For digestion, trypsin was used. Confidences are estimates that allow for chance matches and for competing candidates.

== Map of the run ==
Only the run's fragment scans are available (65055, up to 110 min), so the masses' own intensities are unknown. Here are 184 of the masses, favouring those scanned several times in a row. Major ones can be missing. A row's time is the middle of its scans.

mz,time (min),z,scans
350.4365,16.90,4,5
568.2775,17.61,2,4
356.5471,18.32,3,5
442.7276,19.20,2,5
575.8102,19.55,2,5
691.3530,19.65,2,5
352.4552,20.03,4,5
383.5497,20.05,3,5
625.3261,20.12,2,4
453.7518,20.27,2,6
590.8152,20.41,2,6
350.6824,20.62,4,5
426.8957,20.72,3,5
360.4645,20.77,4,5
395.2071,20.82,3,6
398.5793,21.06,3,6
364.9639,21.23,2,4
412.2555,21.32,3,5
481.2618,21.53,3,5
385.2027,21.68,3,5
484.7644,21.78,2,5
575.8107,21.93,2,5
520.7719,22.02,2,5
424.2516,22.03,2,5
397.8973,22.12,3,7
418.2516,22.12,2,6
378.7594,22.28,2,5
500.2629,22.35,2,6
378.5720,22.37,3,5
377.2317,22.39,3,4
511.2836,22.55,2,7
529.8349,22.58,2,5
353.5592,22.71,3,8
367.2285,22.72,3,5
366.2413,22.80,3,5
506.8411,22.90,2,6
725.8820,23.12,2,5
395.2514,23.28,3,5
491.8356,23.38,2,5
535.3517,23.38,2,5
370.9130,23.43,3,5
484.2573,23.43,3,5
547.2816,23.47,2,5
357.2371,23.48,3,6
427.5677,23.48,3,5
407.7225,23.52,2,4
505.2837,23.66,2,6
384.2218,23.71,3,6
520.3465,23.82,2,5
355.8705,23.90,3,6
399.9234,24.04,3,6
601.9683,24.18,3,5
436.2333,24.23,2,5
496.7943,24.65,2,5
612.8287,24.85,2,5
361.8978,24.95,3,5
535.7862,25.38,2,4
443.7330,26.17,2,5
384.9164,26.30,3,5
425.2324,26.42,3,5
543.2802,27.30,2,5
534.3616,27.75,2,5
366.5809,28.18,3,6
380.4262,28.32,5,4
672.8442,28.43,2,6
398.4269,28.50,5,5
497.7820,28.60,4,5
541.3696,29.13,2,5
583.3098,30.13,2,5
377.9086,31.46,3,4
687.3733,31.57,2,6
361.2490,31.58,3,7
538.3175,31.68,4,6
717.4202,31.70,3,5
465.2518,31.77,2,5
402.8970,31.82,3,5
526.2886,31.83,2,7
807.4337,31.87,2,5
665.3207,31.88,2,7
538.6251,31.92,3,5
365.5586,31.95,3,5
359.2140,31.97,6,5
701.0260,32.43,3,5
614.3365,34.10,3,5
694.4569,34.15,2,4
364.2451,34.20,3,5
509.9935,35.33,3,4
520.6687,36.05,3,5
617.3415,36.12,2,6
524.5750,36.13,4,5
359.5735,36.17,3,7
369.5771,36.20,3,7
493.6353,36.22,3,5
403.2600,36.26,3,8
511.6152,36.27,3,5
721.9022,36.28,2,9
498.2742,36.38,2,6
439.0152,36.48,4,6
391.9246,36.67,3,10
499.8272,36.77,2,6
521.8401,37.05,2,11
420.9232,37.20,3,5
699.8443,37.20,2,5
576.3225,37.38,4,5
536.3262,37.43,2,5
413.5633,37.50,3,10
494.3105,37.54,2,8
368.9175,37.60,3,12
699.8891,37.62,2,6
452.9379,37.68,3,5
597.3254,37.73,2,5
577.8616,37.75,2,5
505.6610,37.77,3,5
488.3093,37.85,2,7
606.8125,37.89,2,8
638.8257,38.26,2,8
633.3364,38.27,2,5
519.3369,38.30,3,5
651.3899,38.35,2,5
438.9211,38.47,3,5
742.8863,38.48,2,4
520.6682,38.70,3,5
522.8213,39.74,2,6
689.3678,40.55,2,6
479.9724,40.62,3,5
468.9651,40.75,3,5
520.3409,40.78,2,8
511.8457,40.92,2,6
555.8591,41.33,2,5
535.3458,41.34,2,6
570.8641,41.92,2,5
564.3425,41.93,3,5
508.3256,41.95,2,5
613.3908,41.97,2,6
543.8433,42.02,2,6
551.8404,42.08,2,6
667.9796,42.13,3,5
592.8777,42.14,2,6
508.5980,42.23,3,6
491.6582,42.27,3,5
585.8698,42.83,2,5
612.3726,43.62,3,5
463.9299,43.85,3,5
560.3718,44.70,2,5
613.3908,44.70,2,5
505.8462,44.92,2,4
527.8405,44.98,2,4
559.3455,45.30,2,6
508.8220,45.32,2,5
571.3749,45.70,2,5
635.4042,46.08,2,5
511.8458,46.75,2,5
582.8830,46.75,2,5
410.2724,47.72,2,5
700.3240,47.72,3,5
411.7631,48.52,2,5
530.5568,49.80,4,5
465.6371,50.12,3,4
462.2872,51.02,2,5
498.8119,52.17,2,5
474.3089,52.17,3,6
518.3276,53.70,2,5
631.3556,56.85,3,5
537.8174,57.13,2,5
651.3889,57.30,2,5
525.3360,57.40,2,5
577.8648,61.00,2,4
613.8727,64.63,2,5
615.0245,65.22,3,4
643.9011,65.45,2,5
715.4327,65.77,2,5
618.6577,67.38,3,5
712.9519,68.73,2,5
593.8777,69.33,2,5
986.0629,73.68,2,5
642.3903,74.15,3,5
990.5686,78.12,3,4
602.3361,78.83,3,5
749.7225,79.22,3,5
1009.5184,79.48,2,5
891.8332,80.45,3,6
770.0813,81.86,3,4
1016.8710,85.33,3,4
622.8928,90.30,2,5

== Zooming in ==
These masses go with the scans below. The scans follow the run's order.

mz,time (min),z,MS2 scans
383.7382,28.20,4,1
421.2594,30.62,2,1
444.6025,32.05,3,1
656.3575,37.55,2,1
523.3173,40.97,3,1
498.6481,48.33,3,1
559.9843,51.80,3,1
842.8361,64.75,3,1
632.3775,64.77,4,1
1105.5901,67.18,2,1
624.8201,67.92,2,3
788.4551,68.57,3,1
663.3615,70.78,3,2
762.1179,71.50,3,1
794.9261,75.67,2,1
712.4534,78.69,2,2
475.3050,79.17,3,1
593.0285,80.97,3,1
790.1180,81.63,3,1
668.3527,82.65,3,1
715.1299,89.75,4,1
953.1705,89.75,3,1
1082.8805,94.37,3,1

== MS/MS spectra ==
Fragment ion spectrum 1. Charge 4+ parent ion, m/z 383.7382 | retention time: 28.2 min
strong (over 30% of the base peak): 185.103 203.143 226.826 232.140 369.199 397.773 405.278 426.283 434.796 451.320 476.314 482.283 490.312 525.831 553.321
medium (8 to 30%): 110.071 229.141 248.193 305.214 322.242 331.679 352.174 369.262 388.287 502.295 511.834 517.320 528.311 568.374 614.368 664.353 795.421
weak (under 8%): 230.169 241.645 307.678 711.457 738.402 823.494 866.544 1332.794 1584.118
Call: [TMTpro]-K[TMTpro]GGQALHGR, 0.99
What each peak is:
| m/z | ion |
|---|---|
| 232.140 | y2 |
| 369.199 | y3 |
| 185.103 | y3^2 |
| 482.283 | y4 |
| 241.645 | y4^2 |
| 553.321 | y5 |
| 738.402 | y7 |
| 795.421 | y8 |
| 369.262 | b1^2 |
| 397.773 | b2^2 |
| 426.283 | b3^2 |
| 490.312 | b4^2 |
| 525.831 | b5^2 |
| 352.174 | y3-NH3 |
| 664.353 | y6-NH3 |
| 517.320 | b5-NH3^2 |
| 110.071 | imm(H) |
| 305.214 | cleaved tag |

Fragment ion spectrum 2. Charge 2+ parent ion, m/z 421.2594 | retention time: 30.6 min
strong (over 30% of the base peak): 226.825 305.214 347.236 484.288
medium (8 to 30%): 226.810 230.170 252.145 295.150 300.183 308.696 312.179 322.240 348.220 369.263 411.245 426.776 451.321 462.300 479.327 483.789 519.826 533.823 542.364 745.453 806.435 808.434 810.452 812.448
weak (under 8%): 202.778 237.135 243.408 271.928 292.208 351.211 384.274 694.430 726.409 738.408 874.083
Call: none found

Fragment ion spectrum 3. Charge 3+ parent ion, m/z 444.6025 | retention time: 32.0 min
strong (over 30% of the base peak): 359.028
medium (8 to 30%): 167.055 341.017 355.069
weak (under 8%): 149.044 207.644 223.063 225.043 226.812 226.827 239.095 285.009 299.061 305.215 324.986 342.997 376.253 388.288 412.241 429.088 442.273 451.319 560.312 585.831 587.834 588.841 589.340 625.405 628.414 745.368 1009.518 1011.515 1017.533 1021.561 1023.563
Call: not identified

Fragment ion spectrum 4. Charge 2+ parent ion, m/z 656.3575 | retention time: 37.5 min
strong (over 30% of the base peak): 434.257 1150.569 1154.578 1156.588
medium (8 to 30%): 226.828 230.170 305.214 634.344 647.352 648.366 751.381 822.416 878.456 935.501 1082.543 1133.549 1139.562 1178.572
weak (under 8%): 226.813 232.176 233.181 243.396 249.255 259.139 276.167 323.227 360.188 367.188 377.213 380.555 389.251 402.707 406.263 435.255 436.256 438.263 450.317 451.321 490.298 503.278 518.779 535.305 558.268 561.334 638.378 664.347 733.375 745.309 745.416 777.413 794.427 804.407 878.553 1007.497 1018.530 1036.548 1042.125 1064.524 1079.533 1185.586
Call: [TMTpro]-ETESALTTR, 0.99
What each peak is:
| m/z | ion |
|---|---|
| 276.167 | y2 |
| 377.213 | y3 |
| 490.298 | y4 |
| 561.334 | y5 |
| 648.366 | y6 |
| 777.413 | y7 |
| 878.456 | y8 |
| 434.257 | b1 |
| 535.305 | b2 |
| 664.347 | b3 |
| 751.381 | b4 |
| 822.416 | b5 |
| 935.501 | b6 |
| 1036.548 | b7 |
| 259.139 | y2-NH3 |
| 360.188 | y3-NH3 |
| 733.375 | b4-H2O |
| 804.407 | b5-H2O |
| 1018.530 | b7-H2O |
| 406.263 | a1 |
| 794.427 | a5 |
| 647.352 | prec-H2O^2 |
| 305.214 | cleaved tag |

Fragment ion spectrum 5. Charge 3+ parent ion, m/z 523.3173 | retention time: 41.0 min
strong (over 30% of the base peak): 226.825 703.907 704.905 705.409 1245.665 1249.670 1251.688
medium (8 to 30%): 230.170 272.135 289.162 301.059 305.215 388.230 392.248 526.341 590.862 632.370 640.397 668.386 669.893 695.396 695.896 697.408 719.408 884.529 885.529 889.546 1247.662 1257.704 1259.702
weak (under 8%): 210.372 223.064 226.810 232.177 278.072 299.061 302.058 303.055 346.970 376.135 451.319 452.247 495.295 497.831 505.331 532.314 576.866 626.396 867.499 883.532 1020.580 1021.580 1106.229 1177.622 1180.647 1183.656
Call: [TMTpro]-SLGK[TMTpro]GEVGGR, 0.45 or [TMTpro]-SIGK[TMTpro]GEVGGR, 0.45
Mass alone cannot separate the I and L versions.
What each peak is for the first candidate:
| m/z | ion |
|---|---|
| 289.162 | y3 |
| 388.230 | y4 |
| 532.314 | y8^2 |
| 392.248 | b1 |
| 505.331 | b2 |
| 497.831 | b4^2 |
| 526.341 | b5^2 |
| 590.862 | b6^2 |
| 640.397 | b7^2 |
| 272.135 | y3-NH3 |
| 305.215 | cleaved tag |

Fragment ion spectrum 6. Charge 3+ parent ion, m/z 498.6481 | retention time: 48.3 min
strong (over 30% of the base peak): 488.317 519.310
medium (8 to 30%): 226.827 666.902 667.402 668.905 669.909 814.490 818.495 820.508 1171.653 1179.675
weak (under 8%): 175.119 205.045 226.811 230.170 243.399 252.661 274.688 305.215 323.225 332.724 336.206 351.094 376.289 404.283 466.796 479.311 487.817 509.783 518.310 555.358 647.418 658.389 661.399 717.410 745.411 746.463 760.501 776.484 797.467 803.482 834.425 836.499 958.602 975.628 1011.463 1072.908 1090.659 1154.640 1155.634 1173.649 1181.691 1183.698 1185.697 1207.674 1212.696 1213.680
Call: [TMTpro]-VDPTLGK[TMTpro]R, 0.99
What each peak is:
| m/z | ion |
|---|---|
| 175.119 | y1 |
| 332.724 | y3^2 |
| 975.628 | y6 |
| 488.317 | y6^2 |
| 1090.659 | y7 |
| 404.283 | b1 |
| 519.310 | b2 |
| 717.410 | b4 |
| 647.418 | y3-NH3 |
| 760.501 | y4-NH3 |
| 958.602 | y6-NH3 |
| 479.311 | y6-H2O^2 |
| 376.289 | a1 |
| 305.215 | cleaved tag |

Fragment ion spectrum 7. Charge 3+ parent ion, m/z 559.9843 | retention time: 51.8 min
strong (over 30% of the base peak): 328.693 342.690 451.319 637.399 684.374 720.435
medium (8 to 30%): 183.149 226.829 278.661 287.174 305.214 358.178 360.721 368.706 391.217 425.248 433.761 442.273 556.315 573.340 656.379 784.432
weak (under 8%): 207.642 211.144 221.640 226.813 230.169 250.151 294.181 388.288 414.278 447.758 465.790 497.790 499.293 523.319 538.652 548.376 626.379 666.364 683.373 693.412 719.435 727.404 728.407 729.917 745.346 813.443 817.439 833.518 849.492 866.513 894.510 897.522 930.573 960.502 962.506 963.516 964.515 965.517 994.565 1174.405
Call: [TMTpro]-HGGQPIM[Oxidation]WK[TMTpro], 0.99
What each peak is:
| m/z | ion |
|---|---|
| 451.319 | y1 |
| 637.399 | y2 |
| 784.432 | y3 |
| 897.522 | y4 |
| 994.565 | y5 |
| 497.790 | y5^2 |
| 442.273 | b1 |
| 221.640 | b1^2 |
| 499.293 | b2 |
| 250.151 | b2^2 |
| 556.315 | b3 |
| 278.661 | b3^2 |
| 684.374 | b4 |
| 342.690 | b4^2 |
| 391.217 | b5^2 |
| 894.510 | b6 |
| 447.758 | b6^2 |
| 720.435 | y3-CH4SO |
| 833.518 | y4-CH4SO |
| 930.573 | y5-CH4SO |
| 465.790 | y5-CH4SO^2 |
| 666.364 | b4-H2O |
| 414.278 | a1 |
| 656.379 | a4 |
| 866.513 | a6 |
| 538.652 | prec-CH4SO^3 |
| 183.149 | internal-PI-CO |
| 211.144 | internal-PI |
| 358.178 | internal-PIM[Oxidation] |
| 305.214 | cleaved tag |

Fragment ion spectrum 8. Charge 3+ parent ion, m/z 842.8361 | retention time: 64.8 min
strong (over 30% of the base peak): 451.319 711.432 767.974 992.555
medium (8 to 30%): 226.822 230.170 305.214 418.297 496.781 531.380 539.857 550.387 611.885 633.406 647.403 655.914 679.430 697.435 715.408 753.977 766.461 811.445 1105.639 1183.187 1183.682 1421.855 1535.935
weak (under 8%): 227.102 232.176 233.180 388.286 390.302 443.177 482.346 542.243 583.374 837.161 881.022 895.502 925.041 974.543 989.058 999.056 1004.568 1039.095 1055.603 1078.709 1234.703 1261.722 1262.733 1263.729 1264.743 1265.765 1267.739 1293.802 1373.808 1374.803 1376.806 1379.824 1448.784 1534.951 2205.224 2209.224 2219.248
Call: [TMTpro]-LIK[TMTpro]DSGAQLPESEVK[TMTpro], 0.99
What each peak is:
| m/z | ion |
|---|---|
| 451.319 | y1 |
| 550.387 | y2 |
| 679.430 | y3 |
| 766.461 | y4 |
| 895.502 | y5 |
| 992.555 | y6 |
| 496.781 | y6^2 |
| 1105.639 | y7 |
| 1448.784 | y11 |
| 418.297 | b1 |
| 531.380 | b2 |
| 482.346 | b3^2 |
| 1078.709 | b4 |
| 539.857 | b4^2 |
| 583.374 | b5^2 |
| 611.885 | b6^2 |
| 1293.802 | b7 |
| 647.403 | b7^2 |
| 1421.855 | b8 |
| 711.432 | b8^2 |
| 1534.951 | b9 |
| 767.974 | b9^2 |
| 881.022 | b11^2 |
| 989.058 | b13^2 |
| 974.543 | y6-H2O |
| 390.302 | a1 |
| 837.161 | prec-NH3^3 |
| 227.102 | internal-PE |
| 443.177 | internal-PESE |
| 542.243 | internal-PESEV |
| 305.214 | cleaved tag |

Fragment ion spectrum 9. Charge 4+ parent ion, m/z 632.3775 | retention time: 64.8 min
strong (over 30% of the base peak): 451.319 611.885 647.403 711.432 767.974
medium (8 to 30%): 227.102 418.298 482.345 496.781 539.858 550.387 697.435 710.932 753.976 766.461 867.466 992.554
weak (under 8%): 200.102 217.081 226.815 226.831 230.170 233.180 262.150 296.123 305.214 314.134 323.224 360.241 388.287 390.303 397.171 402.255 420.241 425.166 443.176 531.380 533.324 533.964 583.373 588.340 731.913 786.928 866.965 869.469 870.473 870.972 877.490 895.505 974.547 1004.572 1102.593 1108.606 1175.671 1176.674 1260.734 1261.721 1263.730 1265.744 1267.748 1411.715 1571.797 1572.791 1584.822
The same neutral mass as scan 8, at another charge and at about the same time. The peaks in common include scan 8's b8^2, b9^2, y1, y2, y4, y5, y6 and y6^2.
Call: [TMTpro]-LIK[TMTpro]DSGAQLPESEVK[TMTpro], 0.99
What each peak is:
| m/z | ion |
|---|---|
| 451.319 | y1 |
| 550.387 | y2 |
| 766.461 | y4 |
| 895.505 | y5 |
| 992.554 | y6 |
| 496.781 | y6^2 |
| 418.298 | b1 |
| 531.380 | b2 |
| 482.345 | b3^2 |
| 539.858 | b4^2 |
| 583.373 | b5^2 |
| 611.885 | b6^2 |
| 647.403 | b7^2 |
| 711.432 | b8^2 |
| 767.974 | b9^2 |
| 877.490 | y5-H2O |
| 974.547 | y6-H2O |
| 390.303 | a1 |
| 200.102 | internal-AQ |
| 217.081 | internal-ES |
| 227.102 | internal-PE |
| 296.123 | internal-PES-H2O |
| 314.134 | internal-PES |
| 443.176 | internal-PESE |
| 305.214 | cleaved tag |

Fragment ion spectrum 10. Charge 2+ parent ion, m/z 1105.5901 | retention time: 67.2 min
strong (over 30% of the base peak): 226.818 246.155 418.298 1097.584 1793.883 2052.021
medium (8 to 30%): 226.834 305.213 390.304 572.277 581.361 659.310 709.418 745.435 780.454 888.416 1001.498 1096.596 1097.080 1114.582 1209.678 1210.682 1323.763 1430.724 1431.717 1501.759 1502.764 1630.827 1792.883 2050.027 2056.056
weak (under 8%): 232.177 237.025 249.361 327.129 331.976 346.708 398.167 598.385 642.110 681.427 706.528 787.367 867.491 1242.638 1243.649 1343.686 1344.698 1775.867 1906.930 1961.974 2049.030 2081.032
Call: [TMTpro]-IYQASTQILTQSPNDAR, 0.99
What each peak is:
| m/z | ion |
|---|---|
| 246.155 | y2 |
| 572.277 | y5 |
| 659.310 | y6 |
| 787.367 | y7 |
| 888.416 | y8 |
| 1001.498 | y9 |
| 1114.582 | y10 |
| 1242.638 | y11 |
| 1343.686 | y12 |
| 1430.724 | y13 |
| 1501.759 | y14 |
| 1792.883 | y16 |
| 418.298 | b1 |
| 581.361 | b2 |
| 709.418 | b3 |
| 780.454 | b4 |
| 867.491 | b5 |
| 1096.596 | b7 |
| 1209.678 | b8 |
| 1775.867 | y16-NH3 |
| 390.304 | a1 |
| 681.427 | a3 |
| 1097.080 | prec-NH3^2 |
| 327.129 | internal-PND |
| 398.167 | internal-PNDA |
| 305.213 | cleaved tag |
| 1097.584 | prec-NH3^2 iso1 |
| 1210.682 | b8 iso1 |
| 1243.649 | y11 iso1 |
| 1344.698 | y12 iso1 |
| 1502.764 | y14 iso1 |

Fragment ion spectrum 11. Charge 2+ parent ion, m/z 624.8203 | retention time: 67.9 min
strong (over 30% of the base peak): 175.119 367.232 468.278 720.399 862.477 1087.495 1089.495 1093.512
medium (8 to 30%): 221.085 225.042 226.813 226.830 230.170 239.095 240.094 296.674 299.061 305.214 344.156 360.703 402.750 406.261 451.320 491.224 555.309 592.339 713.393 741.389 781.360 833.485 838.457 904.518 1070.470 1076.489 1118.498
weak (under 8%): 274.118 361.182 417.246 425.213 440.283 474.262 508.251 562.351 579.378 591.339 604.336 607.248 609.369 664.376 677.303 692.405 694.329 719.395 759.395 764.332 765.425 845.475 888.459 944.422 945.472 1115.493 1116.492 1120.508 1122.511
Call: [TMTpro]-YSWFGER, 0.99
What each peak is:
| m/z | ion |
|---|---|
| 175.119 | y1 |
| 361.182 | y3 |
| 508.251 | y4 |
| 694.329 | y5 |
| 781.360 | y6 |
| 468.278 | b1 |
| 555.309 | b2 |
| 741.389 | b3 |
| 888.459 | b4 |
| 945.472 | b5 |
| 344.156 | y3-NH3 |
| 491.224 | y4-NH3 |
| 677.303 | y5-NH3 |
| 764.332 | y6-NH3 |
| 440.283 | a1 |
| 713.393 | a3 |
| 305.214 | cleaved tag |

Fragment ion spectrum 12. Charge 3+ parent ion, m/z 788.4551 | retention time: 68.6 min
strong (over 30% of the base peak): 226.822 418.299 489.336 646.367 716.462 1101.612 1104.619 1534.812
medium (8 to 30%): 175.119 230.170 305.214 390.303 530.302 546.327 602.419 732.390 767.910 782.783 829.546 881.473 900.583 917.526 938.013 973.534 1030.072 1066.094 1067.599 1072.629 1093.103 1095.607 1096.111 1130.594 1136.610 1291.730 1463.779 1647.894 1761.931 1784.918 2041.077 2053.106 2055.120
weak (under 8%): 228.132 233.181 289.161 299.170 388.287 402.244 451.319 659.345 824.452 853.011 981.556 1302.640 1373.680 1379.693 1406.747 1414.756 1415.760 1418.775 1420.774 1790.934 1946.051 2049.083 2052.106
Call: [TMTpro]-IALNIAGDAEK[TMTpro]EQINR, 0.98
What each peak is:
| m/z | ion |
|---|---|
| 175.119 | y1 |
| 289.161 | y2 |
| 402.244 | y3 |
| 530.302 | y4 |
| 659.345 | y5 |
| 546.327 | y6^2 |
| 1291.730 | y8 |
| 646.367 | y8^2 |
| 1406.747 | y9 |
| 1463.779 | y10 |
| 732.390 | y10^2 |
| 1534.812 | y11 |
| 767.910 | y11^2 |
| 1647.894 | y12 |
| 824.452 | y12^2 |
| 1761.931 | y13 |
| 881.473 | y13^2 |
| 938.013 | y14^2 |
| 1946.051 | y15 |
| 973.534 | y15^2 |
| 418.299 | b1 |
| 489.336 | b2 |
| 602.419 | b3 |
| 716.462 | b4 |
| 829.546 | b5 |
| 900.583 | b6 |
| 1072.629 | b8 |
| 853.011 | b11^2 |
| 917.526 | b12^2 |
| 981.556 | b13^2 |
| 390.303 | a1 |
| 782.783 | prec-NH3^3 |
| 228.132 | internal-LN |
| 299.170 | internal-ALN |
| 305.214 | cleaved tag |

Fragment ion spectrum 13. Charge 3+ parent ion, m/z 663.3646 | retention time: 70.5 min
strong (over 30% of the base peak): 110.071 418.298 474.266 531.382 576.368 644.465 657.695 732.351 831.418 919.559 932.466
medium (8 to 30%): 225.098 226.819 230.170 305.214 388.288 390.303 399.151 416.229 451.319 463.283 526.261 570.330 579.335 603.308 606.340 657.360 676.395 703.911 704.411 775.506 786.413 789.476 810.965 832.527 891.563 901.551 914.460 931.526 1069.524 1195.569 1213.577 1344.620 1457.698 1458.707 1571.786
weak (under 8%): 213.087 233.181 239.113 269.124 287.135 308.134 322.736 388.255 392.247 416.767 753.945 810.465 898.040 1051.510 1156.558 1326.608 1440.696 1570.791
Call: [TMTpro]-IIIMGSHTVEEGIER, 0.99
What each peak is:
| m/z | ion |
|---|---|
| 474.266 | y4 |
| 603.308 | y5 |
| 732.351 | y6 |
| 831.418 | y7 |
| 932.466 | y8 |
| 1069.524 | y9 |
| 1156.558 | y10 |
| 1213.577 | y11 |
| 1344.620 | y12 |
| 1457.698 | y13 |
| 1570.791 | y14 |
| 418.298 | b1 |
| 531.382 | b2 |
| 644.465 | b3 |
| 775.506 | b4 |
| 832.527 | b5 |
| 919.559 | b6 |
| 579.335 | b8^2 |
| 287.135 | y2-NH3 |
| 914.460 | y8-H2O |
| 1051.510 | y9-H2O |
| 526.261 | y9-H2O^2 |
| 1195.569 | y11-H2O |
| 1326.608 | y12-H2O |
| 901.551 | b6-H2O |
| 570.330 | b8-H2O^2 |
| 390.303 | a1 |
| 891.563 | a6 |
| 657.360 | prec-H2O^3 |
| 225.098 | internal-SH |
| 239.113 | internal-HT |
| 110.071 | imm(H) |
| 305.214 | cleaved tag |
| 657.695 | prec-H2O^3 iso1 |
| 1458.707 | y13 iso1 |
| 1571.786 | y14 iso1 |

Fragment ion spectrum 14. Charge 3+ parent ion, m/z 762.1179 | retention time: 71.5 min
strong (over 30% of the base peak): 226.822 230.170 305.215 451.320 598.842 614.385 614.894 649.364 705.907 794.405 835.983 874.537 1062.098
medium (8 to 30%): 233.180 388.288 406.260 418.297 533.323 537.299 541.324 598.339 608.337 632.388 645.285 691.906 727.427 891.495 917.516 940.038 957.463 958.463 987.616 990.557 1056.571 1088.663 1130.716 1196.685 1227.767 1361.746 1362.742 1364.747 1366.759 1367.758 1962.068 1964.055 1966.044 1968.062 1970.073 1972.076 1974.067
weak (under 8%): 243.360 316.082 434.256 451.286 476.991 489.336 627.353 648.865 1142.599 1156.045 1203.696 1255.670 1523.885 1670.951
Call: [TMTpro]-TENK[TMTpro]DTLLFYK[TMTpro], 0.99
What each peak is:
| m/z | ion |
|---|---|
| 451.320 | y1 |
| 614.385 | y2 |
| 874.537 | y4 |
| 987.616 | y5 |
| 1088.663 | y6 |
| 1203.696 | y7 |
| 940.038 | y10^2 |
| 406.260 | b1 |
| 541.324 | b4^2 |
| 1196.685 | b5 |
| 598.842 | b5^2 |
| 649.364 | b6^2 |
| 705.907 | b7^2 |
| 1523.885 | b8 |
| 1670.951 | b9 |
| 835.983 | b9^2 |
| 917.516 | b10^2 |
| 305.215 | cleaved tag |

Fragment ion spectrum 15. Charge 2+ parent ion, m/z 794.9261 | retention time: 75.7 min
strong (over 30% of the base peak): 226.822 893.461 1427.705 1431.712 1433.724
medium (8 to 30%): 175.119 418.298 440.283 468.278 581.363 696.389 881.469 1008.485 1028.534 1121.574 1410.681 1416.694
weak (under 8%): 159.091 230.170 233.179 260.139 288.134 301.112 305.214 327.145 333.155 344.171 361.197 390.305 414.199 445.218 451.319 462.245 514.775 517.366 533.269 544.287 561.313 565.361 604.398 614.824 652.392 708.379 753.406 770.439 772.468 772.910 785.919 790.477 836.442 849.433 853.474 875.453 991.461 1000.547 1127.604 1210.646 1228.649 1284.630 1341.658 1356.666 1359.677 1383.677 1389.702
Call: [TMTpro]-YIDGQFVTWR, 0.99
What each peak is:
| m/z | ion |
|---|---|
| 175.119 | y1 |
| 361.197 | y2 |
| 462.245 | y3 |
| 561.313 | y4 |
| 708.379 | y5 |
| 836.442 | y6 |
| 893.461 | y7 |
| 1008.485 | y8 |
| 1121.574 | y9 |
| 468.278 | b1 |
| 581.363 | b2 |
| 696.389 | b3 |
| 753.406 | b4 |
| 881.469 | b5 |
| 1028.534 | b6 |
| 1127.604 | b7 |
| 1228.649 | b8 |
| 344.171 | y2-NH3 |
| 445.218 | y3-NH3 |
| 544.287 | y4-NH3 |
| 875.453 | y7-H2O |
| 991.461 | y8-NH3 |
| 1210.646 | b8-H2O |
| 440.283 | a1 |
| 853.474 | a5 |
| 1000.547 | a6 |
| 785.919 | prec-H2O^2 |
| 260.139 | internal-TW-CO |
| 288.134 | internal-TW |
| 301.112 | internal-DGQ |
| 333.155 | internal-GQF |
| 414.199 | internal-IDGQ |
| 159.091 | imm(W) |
| 305.214 | cleaved tag |

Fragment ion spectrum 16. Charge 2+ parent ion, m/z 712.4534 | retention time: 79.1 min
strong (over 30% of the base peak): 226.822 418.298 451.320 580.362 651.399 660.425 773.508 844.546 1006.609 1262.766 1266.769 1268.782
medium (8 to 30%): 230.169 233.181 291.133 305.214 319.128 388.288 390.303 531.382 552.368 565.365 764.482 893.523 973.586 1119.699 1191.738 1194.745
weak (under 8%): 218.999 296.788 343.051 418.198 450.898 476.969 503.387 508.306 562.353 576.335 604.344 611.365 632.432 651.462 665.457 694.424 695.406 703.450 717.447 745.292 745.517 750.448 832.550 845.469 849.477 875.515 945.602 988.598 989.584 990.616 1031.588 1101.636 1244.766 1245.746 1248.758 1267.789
Call: [TMTpro]-LLELAEK[TMTpro], 0.75 or [TMTpro]-ILEIAEK[TMTpro], 0.20
Mass alone cannot separate the I and L versions.
What each peak is for the first candidate:
| m/z | ion |
|---|---|
| 451.320 | y1 |
| 580.362 | y2 |
| 651.399 | y3 |
| 764.482 | y4 |
| 893.523 | y5 |
| 1006.609 | y6 |
| 418.298 | b1 |
| 531.382 | b2 |
| 660.425 | b3 |
| 773.508 | b4 |
| 844.546 | b5 |
| 973.586 | b6 |
| 562.353 | y2-H2O |
| 875.515 | y5-H2O |
| 988.598 | y6-H2O |
| 989.584 | y6-NH3 |
| 390.303 | a1 |
| 503.387 | a2 |
| 632.432 | a3 |
| 745.517 | a4 |
| 703.450 | prec-H2O^2 |
| 305.214 | cleaved tag |

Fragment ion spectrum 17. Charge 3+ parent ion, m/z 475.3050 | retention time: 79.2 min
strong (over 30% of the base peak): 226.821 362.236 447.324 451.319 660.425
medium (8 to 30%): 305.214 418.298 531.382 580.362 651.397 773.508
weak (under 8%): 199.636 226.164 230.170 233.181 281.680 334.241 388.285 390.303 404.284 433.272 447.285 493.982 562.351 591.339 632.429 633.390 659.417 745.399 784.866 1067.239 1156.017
Call: [TMTpro]-LLELAEK[TMTpro], 0.75 or [TMTpro]-ILEIAEK[TMTpro], 0.20
Mass alone cannot separate the I and L versions.
What each peak is for the first candidate:
| m/z | ion |
|---|---|
| 451.319 | y1 |
| 226.164 | y1^2 |
| 580.362 | y2 |
| 651.397 | y3 |
| 418.298 | b1 |
| 531.382 | b2 |
| 660.425 | b3 |
| 773.508 | b4 |
| 562.351 | y2-H2O |
| 281.680 | y2-H2O^2 |
| 633.390 | y3-H2O |
| 390.303 | a1 |
| 632.429 | a3 |
| 305.214 | cleaved tag |

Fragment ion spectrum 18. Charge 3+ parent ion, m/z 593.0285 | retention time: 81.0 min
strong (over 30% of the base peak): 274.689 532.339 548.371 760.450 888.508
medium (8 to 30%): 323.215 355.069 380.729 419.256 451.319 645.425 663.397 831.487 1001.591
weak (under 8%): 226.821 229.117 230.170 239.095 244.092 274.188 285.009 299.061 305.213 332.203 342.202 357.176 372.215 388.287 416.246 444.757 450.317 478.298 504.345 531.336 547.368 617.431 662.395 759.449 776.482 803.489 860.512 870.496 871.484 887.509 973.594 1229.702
Call: [TMTpro]-NLIDAGILDPK[TMTpro], 0.99
What each peak is:
| m/z | ion |
|---|---|
| 451.319 | y1 |
| 548.371 | y2 |
| 274.689 | y2^2 |
| 663.397 | y3 |
| 332.203 | y3^2 |
| 776.482 | y4 |
| 419.256 | b1 |
| 532.339 | b2 |
| 645.425 | b3 |
| 760.450 | b4 |
| 831.487 | b5 |
| 888.508 | b6 |
| 1001.591 | b7 |
| 1229.702 | b9 |
| 759.449 | y4-NH3 |
| 870.496 | b6-H2O |
| 871.484 | b6-NH3 |
| 504.345 | a2 |
| 617.431 | a3 |
| 803.489 | a5 |
| 860.512 | a6 |
| 973.594 | a7 |
| 229.117 | internal-ID |
| 244.092 | internal-DAG |
| 342.202 | internal-LID |
| 357.176 | internal-IDAG |
| 305.213 | cleaved tag |

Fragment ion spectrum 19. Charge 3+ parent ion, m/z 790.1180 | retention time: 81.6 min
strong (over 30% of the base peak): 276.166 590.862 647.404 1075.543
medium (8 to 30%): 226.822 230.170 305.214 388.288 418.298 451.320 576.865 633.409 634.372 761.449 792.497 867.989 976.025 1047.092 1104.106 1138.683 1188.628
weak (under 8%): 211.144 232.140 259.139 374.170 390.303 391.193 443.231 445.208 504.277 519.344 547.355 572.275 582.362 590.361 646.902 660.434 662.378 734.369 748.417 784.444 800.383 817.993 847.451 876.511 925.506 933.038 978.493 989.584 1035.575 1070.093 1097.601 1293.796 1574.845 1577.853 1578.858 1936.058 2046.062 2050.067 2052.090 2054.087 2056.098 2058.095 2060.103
Call: [TMTpro]-LTDNK[TMTpro]IPMLTELDTR, 0.99
What each peak is:
| m/z | ion |
|---|---|
| 276.166 | y2 |
| 391.193 | y3 |
| 504.277 | y4 |
| 734.369 | y6 |
| 847.451 | y7 |
| 978.493 | y8 |
| 1075.543 | y9 |
| 1188.628 | y10 |
| 867.989 | y12^2 |
| 925.506 | y13^2 |
| 976.025 | y14^2 |
| 418.298 | b1 |
| 519.344 | b2 |
| 634.372 | b3 |
| 748.417 | b4 |
| 590.862 | b5^2 |
| 1293.796 | b6 |
| 647.404 | b6^2 |
| 761.449 | b8^2 |
| 817.993 | b9^2 |
| 933.038 | b11^2 |
| 989.584 | b12^2 |
| 1047.092 | b13^2 |
| 259.139 | y2-NH3 |
| 374.170 | y3-NH3 |
| 390.303 | a1 |
| 784.444 | prec-NH3^3 |
| 211.144 | internal-IP |
| 443.231 | internal-PMLT |
| 547.355 | internal-NK[TMTpro] |
| 572.275 | internal-PMLTE |
| 660.434 | internal-NK[TMTpro]I |
| 662.378 | internal-DNK[TMTpro] |
| 305.214 | cleaved tag |

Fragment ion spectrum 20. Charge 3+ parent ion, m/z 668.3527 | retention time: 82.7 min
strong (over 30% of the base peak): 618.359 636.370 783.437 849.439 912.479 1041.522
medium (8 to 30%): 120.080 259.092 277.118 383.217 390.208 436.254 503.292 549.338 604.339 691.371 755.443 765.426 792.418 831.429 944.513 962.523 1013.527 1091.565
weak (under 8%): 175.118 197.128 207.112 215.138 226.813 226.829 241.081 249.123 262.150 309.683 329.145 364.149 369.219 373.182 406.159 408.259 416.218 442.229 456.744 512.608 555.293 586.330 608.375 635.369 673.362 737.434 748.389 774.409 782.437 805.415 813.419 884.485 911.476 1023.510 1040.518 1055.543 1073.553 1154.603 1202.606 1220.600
Call: [TMTpro]-MLSFEEIGTSTLQSR, 0.99
What each peak is:
| m/z | ion |
|---|---|
| 175.118 | y1 |
| 262.150 | y2 |
| 390.208 | y3 |
| 503.292 | y4 |
| 604.339 | y5 |
| 691.371 | y6 |
| 792.418 | y7 |
| 849.439 | y8 |
| 962.523 | y9 |
| 1091.565 | y10 |
| 1220.600 | y11 |
| 436.254 | b1 |
| 549.338 | b2 |
| 636.370 | b3 |
| 783.437 | b4 |
| 912.479 | b5 |
| 1041.522 | b6 |
| 1154.603 | b7 |
| 373.182 | y3-NH3 |
| 586.330 | y5-H2O |
| 673.362 | y6-H2O |
| 774.409 | y7-H2O |
| 831.429 | y8-H2O |
| 416.218 | y8-H2O^2 |
| 944.513 | y9-H2O |
| 1073.553 | y10-H2O |
| 1202.606 | y11-H2O |
| 618.359 | b3-H2O |
| 765.426 | b4-H2O |
| 1023.510 | b6-H2O |
| 408.259 | a1 |
| 608.375 | a3 |
| 755.443 | a4 |
| 884.485 | a5 |
| 1013.527 | a6 |
| 197.128 | internal-TL-H2O |
| 215.138 | internal-TL |
| 241.081 | internal-EE-H2O |
| 249.123 | internal-FE-CO |
| 259.092 | internal-EE |
| 277.118 | internal-FE |
| 364.149 | internal-SFE |
| 406.159 | internal-FEE |
| 120.080 | imm(F) |

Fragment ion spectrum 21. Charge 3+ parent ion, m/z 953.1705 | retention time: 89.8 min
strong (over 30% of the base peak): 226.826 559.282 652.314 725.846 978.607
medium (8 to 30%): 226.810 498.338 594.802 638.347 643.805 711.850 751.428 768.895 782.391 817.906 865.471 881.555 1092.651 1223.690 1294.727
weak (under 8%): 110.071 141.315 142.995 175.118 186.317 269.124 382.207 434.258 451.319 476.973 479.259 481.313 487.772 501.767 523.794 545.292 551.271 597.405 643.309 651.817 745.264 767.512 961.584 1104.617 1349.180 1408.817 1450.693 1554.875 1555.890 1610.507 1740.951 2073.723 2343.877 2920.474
Call: [TMTpro]-EFGINHDADFLAMNPNGLVPLLR, 0.99
What each peak is:
| m/z | ion |
|---|---|
| 175.118 | y1 |
| 498.338 | y4 |
| 597.405 | y5 |
| 767.512 | y7 |
| 881.555 | y8 |
| 978.607 | y9 |
| 1092.651 | y10 |
| 1223.690 | y11 |
| 1294.727 | y12 |
| 1554.875 | y14 |
| 1740.951 | y16 |
| 434.258 | b1 |
| 638.347 | b3 |
| 751.428 | b4 |
| 865.471 | b5 |
| 501.767 | b6^2 |
| 559.282 | b7^2 |
| 594.802 | b8^2 |
| 652.314 | b9^2 |
| 1450.693 | b10 |
| 725.846 | b10^2 |
| 782.391 | b11^2 |
| 817.906 | b12^2 |
| 481.313 | y4-NH3 |
| 961.584 | y9-NH3 |
| 643.309 | b9-H2O^2 |
| 643.805 | b9-NH3^2 |
| 269.124 | internal-PNG |
| 382.207 | internal-PNGL |
| 110.071 | imm(H) |
| 1555.890 | y14 iso1 |

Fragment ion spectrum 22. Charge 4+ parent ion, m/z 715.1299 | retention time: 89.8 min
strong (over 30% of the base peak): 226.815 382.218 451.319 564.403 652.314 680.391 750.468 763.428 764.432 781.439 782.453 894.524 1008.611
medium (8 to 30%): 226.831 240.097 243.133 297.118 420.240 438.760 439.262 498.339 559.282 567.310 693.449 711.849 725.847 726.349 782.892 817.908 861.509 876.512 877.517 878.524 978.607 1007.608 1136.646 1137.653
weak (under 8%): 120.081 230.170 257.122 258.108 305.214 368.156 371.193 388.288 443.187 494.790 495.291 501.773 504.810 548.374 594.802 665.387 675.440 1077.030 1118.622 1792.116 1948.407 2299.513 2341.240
The same neutral mass as scan 21, in a different charge state and at about the same time. Recurring here: scan 21's b6^2, b7^2, b8^2, b9^2, b10^2, b12^2, y4 and y9.
Call: [TMTpro]-EFGINHDADFLAMNPNGLVPLLR, 0.90
What each peak is:
| m/z | ion |
|---|---|
| 498.339 | y4 |
| 978.607 | y9 |
| 501.773 | b6^2 |
| 559.282 | b7^2 |
| 594.802 | b8^2 |
| 652.314 | b9^2 |
| 725.847 | b10^2 |
| 817.908 | b12^2 |
| 120.081 | imm(F) |
| 305.214 | cleaved tag |
| 726.349 | b10^2 iso1 |
Probably mixed in: [TMTpro]-DFLTLLEQQGELK[TMTpro] (3+), giving y1 451.319, y2 564.403, b2 567.310, b3 680.391, y3 693.449, y4 750.468, b4 781.439, y5 878.524, b5 894.524, b6 1007.608, b7 1136.646

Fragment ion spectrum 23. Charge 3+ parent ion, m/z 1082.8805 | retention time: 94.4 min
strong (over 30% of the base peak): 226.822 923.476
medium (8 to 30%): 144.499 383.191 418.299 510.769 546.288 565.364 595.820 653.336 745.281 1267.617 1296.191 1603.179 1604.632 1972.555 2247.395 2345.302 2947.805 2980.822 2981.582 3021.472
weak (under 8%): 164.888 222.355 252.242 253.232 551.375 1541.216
Call: [TMTpro]-IFENDPAVDMVMTIVGNSNNESNK[TMTpro], 0.60 or anything else, 0.40
What each peak is:
| m/z | ion |
|---|---|
| 1267.617 | y9 |
| 418.299 | b1 |
| 565.364 | b2 |
| 923.476 | b5 |

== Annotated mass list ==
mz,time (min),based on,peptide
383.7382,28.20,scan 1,[TMTpro]-K[TMTpro]GGQALHGR
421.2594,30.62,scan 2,no label
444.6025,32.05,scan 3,no label
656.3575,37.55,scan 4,[TMTpro]-ETESALTTR
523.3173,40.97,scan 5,[TMTpro]-SLGK[TMTpro]GEVGGR (I or L uncertain)
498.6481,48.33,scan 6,[TMTpro]-VDPTLGK[TMTpro]R
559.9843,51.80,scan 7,[TMTpro]-HGGQPIM[Oxidation]WK[TMTpro]
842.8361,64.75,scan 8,[TMTpro]-LIK[TMTpro]DSGAQLPESEVK[TMTpro]
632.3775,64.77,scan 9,[TMTpro]-LIK[TMTpro]DSGAQLPESEVK[TMTpro]
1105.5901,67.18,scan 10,[TMTpro]-IYQASTQILTQSPNDAR
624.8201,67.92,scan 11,[TMTpro]-YSWFGER
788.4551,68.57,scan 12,[TMTpro]-IALNIAGDAEK[TMTpro]EQINR
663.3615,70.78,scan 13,[TMTpro]-IIIMGSHTVEEGIER
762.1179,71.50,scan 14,[TMTpro]-TENK[TMTpro]DTLLFYK[TMTpro]
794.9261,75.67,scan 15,[TMTpro]-YIDGQFVTWR
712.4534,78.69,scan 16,[TMTpro]-LLELAEK[TMTpro] (I or L uncertain)
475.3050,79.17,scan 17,[TMTpro]-LLELAEK[TMTpro] (I or L uncertain)
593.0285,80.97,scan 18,[TMTpro]-NLIDAGILDPK[TMTpro]
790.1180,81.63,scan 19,[TMTpro]-LTDNK[TMTpro]IPMLTELDTR
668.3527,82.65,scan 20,[TMTpro]-MLSFEEIGTSTLQSR
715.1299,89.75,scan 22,[TMTpro]-EFGINHDADFLAMNPNGLVPLLR
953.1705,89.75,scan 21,[TMTpro]-EFGINHDADFLAMNPNGLVPLLR
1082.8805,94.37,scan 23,[TMTpro]-IFENDPAVDMVMTIVGNSNNESNK[TMTpro] (uncertain)